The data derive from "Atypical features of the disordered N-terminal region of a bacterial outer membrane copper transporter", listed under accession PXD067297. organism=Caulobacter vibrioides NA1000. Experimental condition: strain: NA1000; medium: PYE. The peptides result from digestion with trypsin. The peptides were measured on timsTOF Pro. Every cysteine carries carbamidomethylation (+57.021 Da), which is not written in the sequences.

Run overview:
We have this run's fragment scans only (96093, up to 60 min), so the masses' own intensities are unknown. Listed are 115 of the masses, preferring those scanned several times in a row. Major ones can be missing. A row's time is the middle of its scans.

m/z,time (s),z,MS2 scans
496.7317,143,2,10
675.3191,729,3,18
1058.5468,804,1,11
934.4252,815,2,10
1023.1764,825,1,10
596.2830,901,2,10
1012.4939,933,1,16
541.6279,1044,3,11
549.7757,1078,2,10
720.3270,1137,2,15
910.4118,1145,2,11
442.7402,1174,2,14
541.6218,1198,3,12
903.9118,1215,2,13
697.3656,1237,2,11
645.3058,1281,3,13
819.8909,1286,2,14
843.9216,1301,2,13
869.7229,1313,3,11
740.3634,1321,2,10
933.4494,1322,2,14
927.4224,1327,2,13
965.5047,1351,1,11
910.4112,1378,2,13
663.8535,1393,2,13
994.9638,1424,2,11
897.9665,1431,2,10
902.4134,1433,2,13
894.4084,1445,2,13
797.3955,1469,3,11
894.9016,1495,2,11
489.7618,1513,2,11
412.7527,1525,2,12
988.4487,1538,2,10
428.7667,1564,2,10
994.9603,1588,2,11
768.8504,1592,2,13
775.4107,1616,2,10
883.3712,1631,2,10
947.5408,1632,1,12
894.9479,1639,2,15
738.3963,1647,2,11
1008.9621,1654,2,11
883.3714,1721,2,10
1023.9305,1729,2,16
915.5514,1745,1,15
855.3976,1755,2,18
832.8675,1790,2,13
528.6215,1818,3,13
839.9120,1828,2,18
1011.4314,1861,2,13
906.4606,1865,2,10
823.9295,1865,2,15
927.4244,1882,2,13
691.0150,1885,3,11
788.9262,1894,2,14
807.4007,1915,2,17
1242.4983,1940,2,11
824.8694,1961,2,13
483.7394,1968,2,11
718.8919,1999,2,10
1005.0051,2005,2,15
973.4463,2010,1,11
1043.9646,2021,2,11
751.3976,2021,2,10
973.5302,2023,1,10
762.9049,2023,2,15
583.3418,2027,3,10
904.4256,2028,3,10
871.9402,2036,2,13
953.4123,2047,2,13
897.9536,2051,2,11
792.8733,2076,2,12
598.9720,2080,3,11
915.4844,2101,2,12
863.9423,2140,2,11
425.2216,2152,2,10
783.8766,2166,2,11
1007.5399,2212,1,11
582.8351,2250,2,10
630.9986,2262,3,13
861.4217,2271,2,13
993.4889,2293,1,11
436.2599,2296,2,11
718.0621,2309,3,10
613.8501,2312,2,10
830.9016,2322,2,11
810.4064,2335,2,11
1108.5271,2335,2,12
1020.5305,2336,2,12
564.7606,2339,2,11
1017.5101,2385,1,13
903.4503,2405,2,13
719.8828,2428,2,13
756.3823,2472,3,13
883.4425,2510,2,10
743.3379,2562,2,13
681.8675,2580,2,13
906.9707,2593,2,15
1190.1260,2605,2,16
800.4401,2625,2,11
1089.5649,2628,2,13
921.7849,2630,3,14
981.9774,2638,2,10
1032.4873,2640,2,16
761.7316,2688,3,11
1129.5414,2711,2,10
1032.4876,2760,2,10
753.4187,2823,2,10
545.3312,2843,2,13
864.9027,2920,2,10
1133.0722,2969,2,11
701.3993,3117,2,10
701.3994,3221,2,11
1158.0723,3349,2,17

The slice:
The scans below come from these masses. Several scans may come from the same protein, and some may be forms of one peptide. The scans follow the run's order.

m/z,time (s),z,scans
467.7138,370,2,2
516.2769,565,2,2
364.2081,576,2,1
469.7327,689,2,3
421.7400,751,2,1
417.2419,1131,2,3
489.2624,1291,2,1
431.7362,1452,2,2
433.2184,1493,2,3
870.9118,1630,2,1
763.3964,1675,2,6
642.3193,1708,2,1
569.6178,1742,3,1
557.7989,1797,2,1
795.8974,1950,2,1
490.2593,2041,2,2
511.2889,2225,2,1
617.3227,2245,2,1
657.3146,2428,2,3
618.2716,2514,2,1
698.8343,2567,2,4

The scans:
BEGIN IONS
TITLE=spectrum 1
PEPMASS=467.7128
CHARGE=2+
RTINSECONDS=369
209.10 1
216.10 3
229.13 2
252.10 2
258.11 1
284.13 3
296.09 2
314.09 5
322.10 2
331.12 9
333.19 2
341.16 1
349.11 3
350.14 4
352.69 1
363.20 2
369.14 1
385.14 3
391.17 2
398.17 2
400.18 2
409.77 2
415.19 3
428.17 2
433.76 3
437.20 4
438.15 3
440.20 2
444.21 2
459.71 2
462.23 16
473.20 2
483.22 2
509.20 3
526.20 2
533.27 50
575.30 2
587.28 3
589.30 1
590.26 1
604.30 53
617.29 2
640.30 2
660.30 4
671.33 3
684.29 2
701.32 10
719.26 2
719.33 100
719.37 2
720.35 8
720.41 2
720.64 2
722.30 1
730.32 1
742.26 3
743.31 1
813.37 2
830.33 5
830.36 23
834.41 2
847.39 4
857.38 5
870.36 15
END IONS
Assignments: 333.19 y3 +SAR; 462.23 y4 +E; 533.27 y5 +A; 604.30 y6 +A; 719.33 y7 +D; 847.39 y8 +Q; 216.10 b2 +SQ; 331.12 b3 +D; 473.20 b5 +AA; 229.13 y2-17; 444.21 y4-18; 587.28 y6-17; 701.32 y7-18; 830.36 y8-17; 415.19 y8-18^2+; 314.09 b3-17; 385.14 b4-17; 258.11 DAA internal
Ranking: {"SQDAAESAR": "strong"}

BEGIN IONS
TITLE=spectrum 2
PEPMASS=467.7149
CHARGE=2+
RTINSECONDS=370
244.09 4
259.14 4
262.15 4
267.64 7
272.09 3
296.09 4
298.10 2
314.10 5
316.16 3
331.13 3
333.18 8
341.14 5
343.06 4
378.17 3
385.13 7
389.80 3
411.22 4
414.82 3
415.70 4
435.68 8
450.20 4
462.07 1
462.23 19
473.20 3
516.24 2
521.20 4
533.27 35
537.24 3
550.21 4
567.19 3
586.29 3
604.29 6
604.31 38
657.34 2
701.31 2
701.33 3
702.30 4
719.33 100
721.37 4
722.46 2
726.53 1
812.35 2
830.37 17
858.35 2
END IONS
The same precursor as scan 1 and at about the same time. Shared peaks include scan 1's b3, b5, y3, y4, y5, y6 and y7.
Assignments: 333.18 y3 +SAR; 462.23 y4 +E; 533.27 y5 +A; 604.31 y6 +A; 719.33 y7 +D; 331.13 b3 +SQD; 473.20 b5 +AA; 316.16 y3-17; 516.24 y5-17; 586.29 y6-18; 701.33 y7-18; 702.30 y7-17; 830.37 y8-17; 314.10 b3-17; 385.13 b4-17; 244.09 QD internal
Ranking: {"SQDAAESAR": "strong"}

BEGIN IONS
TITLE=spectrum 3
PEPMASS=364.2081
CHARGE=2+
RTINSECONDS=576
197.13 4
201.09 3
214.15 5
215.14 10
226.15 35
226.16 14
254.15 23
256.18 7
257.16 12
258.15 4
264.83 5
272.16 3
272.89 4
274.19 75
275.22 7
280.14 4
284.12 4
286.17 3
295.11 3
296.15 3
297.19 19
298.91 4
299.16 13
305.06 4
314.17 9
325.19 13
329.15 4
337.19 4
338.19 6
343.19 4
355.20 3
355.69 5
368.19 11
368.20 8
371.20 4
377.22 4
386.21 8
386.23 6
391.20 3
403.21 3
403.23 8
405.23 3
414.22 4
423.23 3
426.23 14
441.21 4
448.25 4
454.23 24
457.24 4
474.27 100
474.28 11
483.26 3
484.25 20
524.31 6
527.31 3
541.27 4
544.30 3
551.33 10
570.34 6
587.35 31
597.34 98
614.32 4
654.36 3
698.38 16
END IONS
Assignments: 377.22 y3 +TTR; 474.27 y4 +P; 197.13 b2 +PV; 254.15 b3 +G; 457.24 y4-17; 226.15 a3; 355.20 parent-18^2+; 355.69 parent-17^2+
Ranking: {"PVGPTTR": "weak"}

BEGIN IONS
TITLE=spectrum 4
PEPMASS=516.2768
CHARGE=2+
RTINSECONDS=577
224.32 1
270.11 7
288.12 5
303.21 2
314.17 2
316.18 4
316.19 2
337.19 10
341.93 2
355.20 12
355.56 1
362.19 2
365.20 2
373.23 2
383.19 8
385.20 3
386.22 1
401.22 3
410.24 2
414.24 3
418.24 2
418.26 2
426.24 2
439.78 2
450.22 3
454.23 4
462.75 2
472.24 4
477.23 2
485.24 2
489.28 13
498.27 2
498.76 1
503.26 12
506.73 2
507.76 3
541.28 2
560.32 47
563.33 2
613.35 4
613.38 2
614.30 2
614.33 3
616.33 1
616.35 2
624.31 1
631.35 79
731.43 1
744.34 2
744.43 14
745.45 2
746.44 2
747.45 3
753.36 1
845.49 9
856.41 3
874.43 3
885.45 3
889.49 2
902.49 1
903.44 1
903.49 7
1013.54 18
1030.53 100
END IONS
Assignments: 303.21 y2 +RK; 418.24 y3 +D; 489.28 y4 +A; 560.32 y5 +A; 631.35 y6 +A; 316.18 y6^2+; 744.43 y7 +I; 845.49 y8 +T; 902.49 y9 +G; 288.12 b3 +EGT; 472.24 b5 +IA; 885.45 b9; 613.35 y6-18; 614.33 y6-17; 414.24 y8-18^2+; 270.11 b3-18; 383.19 b4-18; 454.23 b5-18; 507.76 parent-17^2+
Ranking: {"EGTIAAADRK": "very strong"}
From: Pentapeptide repeat protein (CCNA_02343, A0A0H3C8U2)

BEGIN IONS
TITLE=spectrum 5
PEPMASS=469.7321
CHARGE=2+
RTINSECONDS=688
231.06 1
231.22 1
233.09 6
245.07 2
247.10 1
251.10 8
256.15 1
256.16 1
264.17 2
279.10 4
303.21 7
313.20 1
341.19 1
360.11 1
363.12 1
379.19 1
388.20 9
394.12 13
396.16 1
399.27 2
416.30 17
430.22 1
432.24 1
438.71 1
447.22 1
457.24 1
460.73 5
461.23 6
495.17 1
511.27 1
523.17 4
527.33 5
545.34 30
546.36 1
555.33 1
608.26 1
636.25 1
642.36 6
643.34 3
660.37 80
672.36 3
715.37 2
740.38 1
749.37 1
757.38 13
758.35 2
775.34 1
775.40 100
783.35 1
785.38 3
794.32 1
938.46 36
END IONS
Assignments: 303.21 y2 +KR; 416.30 y3 +L; 545.34 y4 +E; 660.37 y5 +D; 775.40 y6 +D; 388.20 y6^2+; 279.10 b2 +YD; 394.12 b3 +D; 523.17 b4 +E; 636.25 b5 +L; 399.27 y3-17; 527.33 y4-18; 264.17 y4-18^2+; 642.36 y5-18; 643.34 y5-17; 757.38 y6-18; 379.19 y6-18^2+; 251.10 a2; 495.17 a4; 608.26 a5; 460.73 parent-18^2+; 461.23 parent-17^2+; 938.46 parent; 231.06 DD internal
Ranking: {"YDDELKR": "very strong"}
From: NADH-quinone oxidoreductase subunit C (nuoC, Q9A6X2)

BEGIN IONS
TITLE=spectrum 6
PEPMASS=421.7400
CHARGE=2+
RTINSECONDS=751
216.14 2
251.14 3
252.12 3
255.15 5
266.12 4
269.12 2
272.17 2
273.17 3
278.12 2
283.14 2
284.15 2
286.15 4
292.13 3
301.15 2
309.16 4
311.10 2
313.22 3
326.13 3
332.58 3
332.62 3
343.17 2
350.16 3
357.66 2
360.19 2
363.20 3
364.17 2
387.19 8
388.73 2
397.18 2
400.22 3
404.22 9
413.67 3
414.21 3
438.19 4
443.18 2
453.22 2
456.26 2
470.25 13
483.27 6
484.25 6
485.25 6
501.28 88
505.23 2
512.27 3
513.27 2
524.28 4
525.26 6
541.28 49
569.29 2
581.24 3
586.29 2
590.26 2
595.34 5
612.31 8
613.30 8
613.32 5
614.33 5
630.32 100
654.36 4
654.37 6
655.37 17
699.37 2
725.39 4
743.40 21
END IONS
Assignments: 404.22 y3 +TQR; 501.28 y4 +P; 251.14 y4^2+; 630.32 y5 +E; 743.40 y6 +I; 286.15 y2-17; 483.27 y4-18; 484.25 y4-17; 612.31 y5-18; 725.39 y6-18; 363.20 y6-18^2+
Ranking: {"VIEPTQR": "very strong"}
From: Pentapeptide repeat protein (CCNA_02343, A0A0H3C8U2)

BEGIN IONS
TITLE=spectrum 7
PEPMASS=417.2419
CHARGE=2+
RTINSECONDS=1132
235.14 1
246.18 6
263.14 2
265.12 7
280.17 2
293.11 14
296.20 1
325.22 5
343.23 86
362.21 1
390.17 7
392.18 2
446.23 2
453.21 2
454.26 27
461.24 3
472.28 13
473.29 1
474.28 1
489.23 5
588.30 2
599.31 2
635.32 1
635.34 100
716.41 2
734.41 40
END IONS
Assignments: 246.18 y2 +VK; 343.23 y3 +P; 472.28 y4 +E; 635.34 y5 +Y; 734.41 y6 +V; 362.21 b3 +VVY; 588.30 b5 +EP; 454.26 y4-18; 235.14 VY-28 internal; 263.14 VY internal; 265.12 YE-28 internal; 293.11 YE internal; 392.18 VYE internal
Ranking: {"VVYEPVK": "very strong"}
From: NADH-quinone oxidoreductase subunit C (nuoC, Q9A6X2)

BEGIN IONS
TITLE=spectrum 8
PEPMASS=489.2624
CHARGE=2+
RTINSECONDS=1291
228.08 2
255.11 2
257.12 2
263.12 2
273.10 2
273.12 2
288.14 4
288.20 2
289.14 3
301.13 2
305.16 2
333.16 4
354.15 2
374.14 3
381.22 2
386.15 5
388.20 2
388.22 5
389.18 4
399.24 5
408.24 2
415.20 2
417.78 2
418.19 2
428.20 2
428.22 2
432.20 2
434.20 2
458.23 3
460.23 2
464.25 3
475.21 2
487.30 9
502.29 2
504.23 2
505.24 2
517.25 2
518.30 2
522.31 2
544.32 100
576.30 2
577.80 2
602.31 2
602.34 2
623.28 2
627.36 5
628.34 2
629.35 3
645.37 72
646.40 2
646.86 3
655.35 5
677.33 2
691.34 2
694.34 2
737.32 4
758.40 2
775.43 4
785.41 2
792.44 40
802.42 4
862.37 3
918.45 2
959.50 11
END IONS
Assignments: 288.20 y2 +LR; 487.30 y4 +AQ; 544.32 y5 +G; 645.37 y6 +T; 792.44 y7 +F; 333.16 b3 +ANF; 434.20 b4 +T; 399.24 y3-17; 627.36 y6-18; 628.34 y6-17; 305.16 a3; 257.12 GAQ internal
Ranking: {"ANFTGAQLR": "very strong"}
From: Pentapeptide repeat protein (CCNA_02343, A0A0H3C8U2)

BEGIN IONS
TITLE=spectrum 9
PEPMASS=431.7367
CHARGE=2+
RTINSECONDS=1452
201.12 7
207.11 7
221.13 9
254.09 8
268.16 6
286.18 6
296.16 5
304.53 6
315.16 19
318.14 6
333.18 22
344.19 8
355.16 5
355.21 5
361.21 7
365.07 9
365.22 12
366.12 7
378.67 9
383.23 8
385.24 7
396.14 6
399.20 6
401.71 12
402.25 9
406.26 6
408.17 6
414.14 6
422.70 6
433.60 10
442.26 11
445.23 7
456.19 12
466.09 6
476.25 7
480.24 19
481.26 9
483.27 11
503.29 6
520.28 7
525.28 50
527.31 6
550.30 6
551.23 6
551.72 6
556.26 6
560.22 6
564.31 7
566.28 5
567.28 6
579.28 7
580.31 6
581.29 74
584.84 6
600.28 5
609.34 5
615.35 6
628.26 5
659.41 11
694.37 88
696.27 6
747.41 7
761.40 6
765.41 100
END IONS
Assignments: 333.18 y3 +EGK; 480.24 y4 +F; 581.29 y5 +T; 694.37 y6 +I; 765.41 y7 +A; 383.23 b4; 315.16 y3-18; 747.41 y7-18; 365.22 b4-18; 268.16 AIT-18 internal; 286.18 AIT internal
Ranking: {"PAITFEGK": "very strong"}
From: Very-long-chain acyl-CoA synthetase (CCNA_02384, A0A0H3CAI6)

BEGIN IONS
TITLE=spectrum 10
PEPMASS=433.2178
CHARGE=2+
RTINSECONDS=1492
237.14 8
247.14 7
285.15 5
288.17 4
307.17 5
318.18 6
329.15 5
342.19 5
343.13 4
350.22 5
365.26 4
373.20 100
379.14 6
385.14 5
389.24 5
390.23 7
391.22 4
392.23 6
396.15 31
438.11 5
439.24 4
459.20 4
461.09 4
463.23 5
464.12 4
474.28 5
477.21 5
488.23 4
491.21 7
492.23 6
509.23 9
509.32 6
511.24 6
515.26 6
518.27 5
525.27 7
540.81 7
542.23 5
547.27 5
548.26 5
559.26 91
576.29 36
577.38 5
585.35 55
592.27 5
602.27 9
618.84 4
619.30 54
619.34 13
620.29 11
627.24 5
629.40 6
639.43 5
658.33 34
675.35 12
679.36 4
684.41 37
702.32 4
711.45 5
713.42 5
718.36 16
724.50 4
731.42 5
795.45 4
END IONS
Assignments: 548.26 y6; 619.30 y7 +A; 718.36 y8 +V; 247.14 b2 +FV; 318.18 b3 +A; 602.27 y7-17
Ranking: {"FVAGAGGMR": "strong"}
From: Asparagine synthetase domain-containing protein (B7Z12_20210, A0A258CRP3)

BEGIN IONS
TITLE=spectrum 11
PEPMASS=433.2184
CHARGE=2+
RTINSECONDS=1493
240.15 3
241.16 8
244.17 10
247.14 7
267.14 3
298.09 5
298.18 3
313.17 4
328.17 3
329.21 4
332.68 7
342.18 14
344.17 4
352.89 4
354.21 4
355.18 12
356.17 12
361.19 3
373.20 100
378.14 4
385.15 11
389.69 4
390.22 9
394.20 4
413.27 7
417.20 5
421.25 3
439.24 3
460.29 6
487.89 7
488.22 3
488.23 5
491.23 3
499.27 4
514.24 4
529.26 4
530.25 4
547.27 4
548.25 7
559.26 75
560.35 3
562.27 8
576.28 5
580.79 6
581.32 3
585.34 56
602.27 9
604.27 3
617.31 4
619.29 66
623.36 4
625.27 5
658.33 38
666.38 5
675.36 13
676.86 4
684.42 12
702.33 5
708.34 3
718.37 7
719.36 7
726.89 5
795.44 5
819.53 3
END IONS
Same precursor as scan 10 and at about the same time. Shared peaks include scan 10's b2, y6, y7 and y8.
Assignments: 491.23 y5; 548.25 y6 +G; 619.29 y7 +A; 718.37 y8 +V; 247.14 b2 +FV; 602.27 y7-17
Ranking: {"FVAGAGGMR": "strong"}
From: Asparagine synthetase domain-containing protein (B7Z12_20210, A0A258CRP3)

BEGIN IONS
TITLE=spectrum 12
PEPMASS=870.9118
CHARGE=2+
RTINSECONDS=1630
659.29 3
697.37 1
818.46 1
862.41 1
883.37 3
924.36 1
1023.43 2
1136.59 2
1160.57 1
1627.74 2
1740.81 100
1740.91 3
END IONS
Assignments: 924.36 y8; 1023.43 y9 +V; 1627.74 y15; 862.41 parent-17^2+; 1740.81 parent
Ranking: {"LPVDGVHVGQSDMACR": "weak"}
From: Thiamine-phosphate synthase (thiE, A0A0H3CD41), if the peptide is right

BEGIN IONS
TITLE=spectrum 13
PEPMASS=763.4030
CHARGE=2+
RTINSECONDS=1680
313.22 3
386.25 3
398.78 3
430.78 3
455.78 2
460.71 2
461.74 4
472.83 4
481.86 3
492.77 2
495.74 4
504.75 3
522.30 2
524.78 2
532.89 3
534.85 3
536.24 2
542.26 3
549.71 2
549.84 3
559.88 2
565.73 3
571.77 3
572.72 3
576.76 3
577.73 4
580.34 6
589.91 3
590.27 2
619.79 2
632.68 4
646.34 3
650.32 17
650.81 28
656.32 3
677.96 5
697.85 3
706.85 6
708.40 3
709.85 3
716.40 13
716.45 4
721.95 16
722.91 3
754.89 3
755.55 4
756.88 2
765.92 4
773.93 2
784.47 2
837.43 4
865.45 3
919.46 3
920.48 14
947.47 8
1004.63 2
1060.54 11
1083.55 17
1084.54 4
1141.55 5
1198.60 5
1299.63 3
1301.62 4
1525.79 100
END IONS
Assignments: 716.40 y6; 920.48 y8 +GF; 1083.55 y9 +Y; 1198.60 y10 +D; 1299.63 y11 +T; 650.32 y11^2+; 706.85 y12^2+ +L; 947.47 b8; 1141.55 b10 +GH; 619.79 b11^2+ +P; 697.85 y12-18^2+; 754.89 parent-17^2+; 1525.79 parent; 1084.54 y9 isotope
Ranking: {"ILTDYGFHGHPLR": "very strong"}
From: NADH-quinone oxidoreductase subunit C (nuoC, Q9A6X2)

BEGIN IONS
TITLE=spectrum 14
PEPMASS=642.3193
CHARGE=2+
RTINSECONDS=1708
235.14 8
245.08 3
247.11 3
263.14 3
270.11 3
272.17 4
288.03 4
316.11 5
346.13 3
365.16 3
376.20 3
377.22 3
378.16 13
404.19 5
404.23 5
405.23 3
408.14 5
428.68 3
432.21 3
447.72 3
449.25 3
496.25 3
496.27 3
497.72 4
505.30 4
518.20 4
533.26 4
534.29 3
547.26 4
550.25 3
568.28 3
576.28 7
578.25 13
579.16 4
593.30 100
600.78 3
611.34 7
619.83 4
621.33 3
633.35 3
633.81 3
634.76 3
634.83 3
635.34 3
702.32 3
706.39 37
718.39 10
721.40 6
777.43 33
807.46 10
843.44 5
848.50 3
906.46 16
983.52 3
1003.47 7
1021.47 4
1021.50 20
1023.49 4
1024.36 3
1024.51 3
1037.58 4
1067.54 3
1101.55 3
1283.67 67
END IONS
Assignments: 496.25 y4; 593.30 y5 +P; 706.39 y6 +L; 777.43 y7 +A; 906.46 y8 +E; 1021.50 y9 +D; 263.14 b2 +YV; 378.16 b3 +D; 578.25 b5 +EA; 576.28 y5-17; 1003.47 y9-18; 235.14 a2; 550.25 a5; 633.81 parent-17^2+; 316.11 DEA internal
Ranking: {"YVDEALPSYAR": "very strong"}
From: Very-long-chain acyl-CoA synthetase (CCNA_02384, A0A0H3CAI6)

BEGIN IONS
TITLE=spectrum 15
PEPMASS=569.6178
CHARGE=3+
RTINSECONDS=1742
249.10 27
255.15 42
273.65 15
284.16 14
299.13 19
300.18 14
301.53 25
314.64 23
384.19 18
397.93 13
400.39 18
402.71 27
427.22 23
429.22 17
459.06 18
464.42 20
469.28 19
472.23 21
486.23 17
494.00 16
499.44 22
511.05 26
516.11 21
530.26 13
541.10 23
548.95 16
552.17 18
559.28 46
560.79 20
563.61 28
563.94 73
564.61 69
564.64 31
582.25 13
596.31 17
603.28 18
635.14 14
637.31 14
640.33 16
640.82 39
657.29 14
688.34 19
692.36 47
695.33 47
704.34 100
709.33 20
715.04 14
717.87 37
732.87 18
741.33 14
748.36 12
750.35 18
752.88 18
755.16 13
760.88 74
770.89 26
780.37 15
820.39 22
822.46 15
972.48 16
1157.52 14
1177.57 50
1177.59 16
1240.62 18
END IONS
Assignments: 692.36 y6; 560.79 y11^2+; 1177.59 y12 +G; 704.34 y14^2+ +ET; 760.88 y15^2+ +I; 300.18 b2 +WI; 429.22 b3 +E; 530.26 b4 +T; 695.33 y14-18^2+; 640.82 b13-18^2+; 563.61 parent-18^3+; 563.94 parent-17^3+; 284.16 PSV internal
Ranking: {"WIETGGGEGKPSVFDK": "strong"}
From: Pentapeptide repeat protein (CCNA_02343, A0A0H3C8U2)

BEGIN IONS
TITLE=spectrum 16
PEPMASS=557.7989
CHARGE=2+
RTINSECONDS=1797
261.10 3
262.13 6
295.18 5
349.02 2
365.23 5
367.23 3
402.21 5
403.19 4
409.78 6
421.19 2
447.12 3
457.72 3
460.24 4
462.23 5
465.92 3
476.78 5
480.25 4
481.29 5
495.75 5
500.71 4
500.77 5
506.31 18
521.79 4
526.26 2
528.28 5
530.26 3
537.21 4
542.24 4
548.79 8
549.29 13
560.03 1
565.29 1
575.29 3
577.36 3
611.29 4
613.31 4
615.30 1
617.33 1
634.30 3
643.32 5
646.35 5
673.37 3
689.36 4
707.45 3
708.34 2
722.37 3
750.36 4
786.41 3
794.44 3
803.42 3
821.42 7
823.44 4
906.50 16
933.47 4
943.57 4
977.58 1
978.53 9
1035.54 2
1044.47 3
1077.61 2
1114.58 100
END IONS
Assignments: 365.23 y3 +AFK; 480.25 y4 +D; 722.37 y6 +IE; 906.50 y8 +AL; 506.31 b5; 750.36 b7 +ED; 821.42 b8 +A; 462.23 y4-18; 262.13 b3-18; 617.33 b6-18; 402.21 b8-18^2+; 548.79 parent-18^2+; 549.29 parent-17^2+; 1114.58 parent
Ranking: {"HAALIEDAFK": "very strong"}
From: PhoH-like protein (phoH, A0A0H3C556)

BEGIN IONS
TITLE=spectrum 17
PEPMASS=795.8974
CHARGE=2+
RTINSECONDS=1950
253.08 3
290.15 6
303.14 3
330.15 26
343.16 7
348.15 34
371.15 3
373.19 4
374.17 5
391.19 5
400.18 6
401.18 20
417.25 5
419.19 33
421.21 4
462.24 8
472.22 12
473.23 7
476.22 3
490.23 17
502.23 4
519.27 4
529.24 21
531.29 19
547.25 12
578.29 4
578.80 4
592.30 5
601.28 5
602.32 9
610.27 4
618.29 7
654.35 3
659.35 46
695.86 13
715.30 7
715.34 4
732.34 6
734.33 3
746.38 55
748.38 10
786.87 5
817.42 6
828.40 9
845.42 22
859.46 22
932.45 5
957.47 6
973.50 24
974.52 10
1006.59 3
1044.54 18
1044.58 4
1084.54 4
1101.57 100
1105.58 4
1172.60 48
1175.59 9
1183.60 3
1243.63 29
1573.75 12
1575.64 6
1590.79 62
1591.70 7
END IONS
Assignments: 417.25 y3 +LER; 531.29 y4 +N; 602.32 y5 +A; 659.35 y6 +G; 746.38 y7 +S; 859.46 y8 +L; 973.50 y9 +N; 1044.54 y10 +A; 1101.57 y11 +G; 1172.60 y12 +A; 1243.63 y13 +A; 695.86 y14^2+ +F; 348.15 b3 +EAF; 419.19 b4 +A; 490.23 b5 +A; 547.25 b6 +G; 618.29 b7 +A; 732.34 b8 +N; 845.42 b9 +L; 932.45 b10 +S; 1084.54 y11-17; 578.29 y12-17^2+; 330.15 b3-18; 401.18 b4-18; 472.22 b5-18; 529.24 b6-18; 715.30 b8-17; 828.40 b9-17; 391.19 a4; 462.24 a5; 817.42 a9; 1590.79 parent; 290.15 AFA internal
Ranking: {"EAFAAGANLSGANLER": "very strong"}
From: Pentapeptide repeat protein (CCNA_02343, A0A0H3C8U2)

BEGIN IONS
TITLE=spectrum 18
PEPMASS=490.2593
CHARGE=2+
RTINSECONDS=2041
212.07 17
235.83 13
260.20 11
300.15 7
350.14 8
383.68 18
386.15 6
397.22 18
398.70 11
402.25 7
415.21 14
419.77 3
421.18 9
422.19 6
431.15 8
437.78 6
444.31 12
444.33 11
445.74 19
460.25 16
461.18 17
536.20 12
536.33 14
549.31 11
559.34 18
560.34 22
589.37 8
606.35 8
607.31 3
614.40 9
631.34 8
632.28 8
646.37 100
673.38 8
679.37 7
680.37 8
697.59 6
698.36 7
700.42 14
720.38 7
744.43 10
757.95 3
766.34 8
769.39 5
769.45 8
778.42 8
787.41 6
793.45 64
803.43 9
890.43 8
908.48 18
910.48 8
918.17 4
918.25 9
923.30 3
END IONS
Assignments: 260.20 y2 +LK; 444.31 y4 +AI; 559.34 y5 +D; 646.37 y6 +S; 793.45 y7 +F; 397.22 y7^2+; 908.48 y8 +D; 421.18 b4; 536.20 b5 +D; 445.74 y8-18^2+; 300.15 DAI internal; 350.14 DFS internal
Ranking: {"ADFSDAILK": "very strong"}
From: Pentapeptide repeat protein (CCNA_02343, A0A0H3C8U2)

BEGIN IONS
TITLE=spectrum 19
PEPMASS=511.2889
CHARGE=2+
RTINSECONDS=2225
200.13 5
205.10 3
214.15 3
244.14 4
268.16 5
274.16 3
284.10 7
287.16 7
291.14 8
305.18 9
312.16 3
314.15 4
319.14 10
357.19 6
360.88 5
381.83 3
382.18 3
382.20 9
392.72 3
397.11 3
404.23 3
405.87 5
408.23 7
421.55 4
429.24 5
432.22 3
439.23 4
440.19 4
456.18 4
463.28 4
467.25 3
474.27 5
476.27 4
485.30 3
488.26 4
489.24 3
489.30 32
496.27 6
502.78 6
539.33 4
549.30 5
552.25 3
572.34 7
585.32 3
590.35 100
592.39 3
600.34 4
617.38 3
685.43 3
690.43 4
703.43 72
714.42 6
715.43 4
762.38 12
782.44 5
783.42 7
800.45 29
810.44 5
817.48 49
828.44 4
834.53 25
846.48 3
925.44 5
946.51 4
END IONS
Assignments: 305.18 y3 +SAK; 489.30 y5 +AL; 590.35 y6 +T; 703.43 y7 +L; 817.48 y8 +N; 205.10 b2 +GF; 319.14 b3 +N; 432.22 b4 +L; 572.34 y6-18; 287.16 y6-17^2+; 685.43 y7-18; 800.45 y8-17; 474.27 y9-17^2+; 291.14 a3; 404.23 a4; 502.78 parent-17^2+
Ranking: {"GFNLTALSAK": "very strong"}
From: Pentapeptide repeat protein (CCNA_02343, A0A0H3C8U2)

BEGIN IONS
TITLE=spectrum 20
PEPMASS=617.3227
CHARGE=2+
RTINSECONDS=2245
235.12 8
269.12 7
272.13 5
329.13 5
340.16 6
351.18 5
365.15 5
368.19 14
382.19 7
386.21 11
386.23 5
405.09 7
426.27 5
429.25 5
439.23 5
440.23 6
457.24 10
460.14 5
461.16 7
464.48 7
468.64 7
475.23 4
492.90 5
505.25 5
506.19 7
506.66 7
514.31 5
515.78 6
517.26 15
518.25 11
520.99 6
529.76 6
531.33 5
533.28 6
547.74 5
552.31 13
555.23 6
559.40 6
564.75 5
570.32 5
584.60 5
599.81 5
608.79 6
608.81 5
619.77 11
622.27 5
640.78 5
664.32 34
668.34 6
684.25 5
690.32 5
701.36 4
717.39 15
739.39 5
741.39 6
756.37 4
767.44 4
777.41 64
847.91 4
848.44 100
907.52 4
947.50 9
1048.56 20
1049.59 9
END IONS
Assignments: 517.26 y4; 664.32 y5 +F; 777.41 y6 +L; 947.50 y8 +VA; 1048.56 y9 +T; 386.21 b4; 457.24 b5 +A; 570.32 b6 +L; 717.39 b7 +F; 848.44 b8 +M; 272.13 y2-17; 515.78 y9-18^2+; 269.12 b3-18; 368.19 b4-18; 439.23 b5-18; 552.31 b6-18; 608.81 parent-17^2+
Ranking: {"GQTVALFMPNR": "very strong"}
From: Very-long-chain acyl-CoA synthetase (CCNA_02384, A0A0H3CAI6)

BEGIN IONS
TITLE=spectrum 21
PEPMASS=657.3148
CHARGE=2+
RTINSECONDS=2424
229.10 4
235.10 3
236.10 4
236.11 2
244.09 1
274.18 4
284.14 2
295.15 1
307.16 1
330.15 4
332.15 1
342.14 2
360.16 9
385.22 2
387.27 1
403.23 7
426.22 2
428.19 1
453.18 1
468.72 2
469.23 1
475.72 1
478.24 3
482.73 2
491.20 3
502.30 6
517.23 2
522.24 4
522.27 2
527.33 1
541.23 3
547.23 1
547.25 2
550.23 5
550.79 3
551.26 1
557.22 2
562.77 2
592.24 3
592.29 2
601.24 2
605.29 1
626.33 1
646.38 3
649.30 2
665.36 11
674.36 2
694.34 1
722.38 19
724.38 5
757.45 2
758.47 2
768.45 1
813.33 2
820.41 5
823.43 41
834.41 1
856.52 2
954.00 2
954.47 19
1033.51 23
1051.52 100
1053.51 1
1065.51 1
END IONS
Assignments: 274.18 y2 +VR; 403.23 y3 +E; 502.30 y4 +V; 665.36 y5 +Y; 722.38 y6 +G; 823.43 y7 +T; 954.47 y8 +M; 1051.52 y9 +P; 360.16 b3 +DFP; 491.20 b4 +M; 592.24 b5 +T; 385.22 y3-18; 1033.51 y9-18; 342.14 b3-18; 235.10 a2; 229.10 PM internal; 330.15 PMT internal; 453.18 MTGY internal; 550.23 PMTGY internal; 649.30 PMTGYV internal
Ranking: {"DFPMTGYVEVR": "very strong"}
From: NADH-quinone oxidoreductase subunit C (nuoC, Q9A6X2)

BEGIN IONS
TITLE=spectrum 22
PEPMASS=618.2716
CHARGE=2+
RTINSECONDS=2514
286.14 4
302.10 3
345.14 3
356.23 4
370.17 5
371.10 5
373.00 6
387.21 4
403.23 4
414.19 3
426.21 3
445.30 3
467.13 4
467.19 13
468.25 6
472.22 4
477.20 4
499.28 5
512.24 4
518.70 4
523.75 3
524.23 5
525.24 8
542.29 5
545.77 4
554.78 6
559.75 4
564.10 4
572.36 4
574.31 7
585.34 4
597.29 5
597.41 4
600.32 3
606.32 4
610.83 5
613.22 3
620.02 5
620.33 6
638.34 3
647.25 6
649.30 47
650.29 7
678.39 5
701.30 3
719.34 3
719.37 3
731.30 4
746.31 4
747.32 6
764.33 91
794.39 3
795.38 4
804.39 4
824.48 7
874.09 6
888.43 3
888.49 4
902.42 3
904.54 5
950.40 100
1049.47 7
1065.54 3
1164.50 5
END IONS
Assignments: 403.23 y3 +LDR; 649.30 y5 +DM; 764.33 y6 +D; 950.40 y7 +W; 1049.47 y8 +V; 525.24 y8^2+; 1164.50 y9 +D; 286.14 b3 +ADV; 472.22 b4 +W; 746.31 y6-18; 467.19 y7-17^2+
Ranking: {"ADVWDDMLDR": "very strong"}
From: Very-long-chain acyl-CoA synthetase (CCNA_02384, A0A0H3CAI6)

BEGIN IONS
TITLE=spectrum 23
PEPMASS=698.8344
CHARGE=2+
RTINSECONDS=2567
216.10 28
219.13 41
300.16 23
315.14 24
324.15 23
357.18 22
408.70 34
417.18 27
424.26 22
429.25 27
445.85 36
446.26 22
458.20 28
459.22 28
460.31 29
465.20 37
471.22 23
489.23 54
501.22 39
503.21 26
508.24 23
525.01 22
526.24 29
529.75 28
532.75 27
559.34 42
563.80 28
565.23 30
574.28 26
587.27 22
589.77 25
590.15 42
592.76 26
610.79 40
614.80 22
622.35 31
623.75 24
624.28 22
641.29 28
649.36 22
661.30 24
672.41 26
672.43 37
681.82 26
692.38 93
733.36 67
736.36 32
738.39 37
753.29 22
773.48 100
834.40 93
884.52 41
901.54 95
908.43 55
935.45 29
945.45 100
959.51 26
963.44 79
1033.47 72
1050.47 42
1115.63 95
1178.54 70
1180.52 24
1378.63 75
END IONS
Assignments: no assignments
Ranking: not identified

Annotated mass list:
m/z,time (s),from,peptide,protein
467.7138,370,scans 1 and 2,SQDAAESAR,-
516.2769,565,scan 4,EGTIAAADRK,Pentapeptide repeat protein (A0A0H3C8U2)
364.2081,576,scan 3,PVGPTTR (uncertain),-
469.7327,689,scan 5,YDDELKR,nuoC
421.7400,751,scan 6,VIEPTQR,Pentapeptide repeat protein (A0A0H3C8U2)
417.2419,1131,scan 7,VVYEPVK,nuoC
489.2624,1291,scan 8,ANFTGAQLR,Pentapeptide repeat protein (A0A0H3C8U2)
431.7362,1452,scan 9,PAITFEGK,Very-long-chain acyl-CoA synthetase (A0A0H3CAI6)
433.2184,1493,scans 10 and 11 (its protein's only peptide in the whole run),FVAGAGGMR,Asparagine synthetase domain-containing protein (A0A258CRP3) (rests on one peptide)
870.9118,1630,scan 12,LPVDGVHVGQSDMACR (uncertain),"thiE, if the peptide is right"
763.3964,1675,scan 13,ILTDYGFHGHPLR,nuoC
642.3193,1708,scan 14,YVDEALPSYAR,Very-long-chain acyl-CoA synthetase (A0A0H3CAI6)
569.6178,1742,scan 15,WIETGGGEGKPSVFDK,Pentapeptide repeat protein (A0A0H3C8U2)
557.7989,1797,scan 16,HAALIEDAFK,phoH
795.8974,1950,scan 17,EAFAAGANLSGANLER,Pentapeptide repeat protein (A0A0H3C8U2)
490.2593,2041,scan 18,ADFSDAILK,Pentapeptide repeat protein (A0A0H3C8U2)
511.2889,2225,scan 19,GFNLTALSAK,Pentapeptide repeat protein (A0A0H3C8U2)
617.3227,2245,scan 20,GQTVALFMPNR,Very-long-chain acyl-CoA synthetase (A0A0H3CAI6)
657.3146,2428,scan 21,DFPMTGYVEVR,nuoC
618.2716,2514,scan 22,ADVWDDMLDR,Very-long-chain acyl-CoA synthetase (A0A0H3CAI6)
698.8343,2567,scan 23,unknown,-

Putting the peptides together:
- Scans 4, 6, 8, 15, 17, 18 and 19: 7 peptides of Pentapeptide repeat protein (CCNA_02343, A0A0H3C8U2). These scans cover residues 123-132, 137-159, 170-178, 260-275, 286-295 and 392-400 of its 419 residues.
- Scans 5, 7, 13 and 21: 4 peptides of NADH-quinone oxidoreductase subunit C (nuoC, Q9A6X2). These scans cover residues 132-144 and 146-170 of its 197 residues.
- Scans 9, 14, 20 and 22: 4 peptides of Very-long-chain acyl-CoA synthetase (CCNA_02384, A0A0H3CAI6). These scans cover residues 50-57, 83-93, 321-330 and 522-532 of its 596 residues.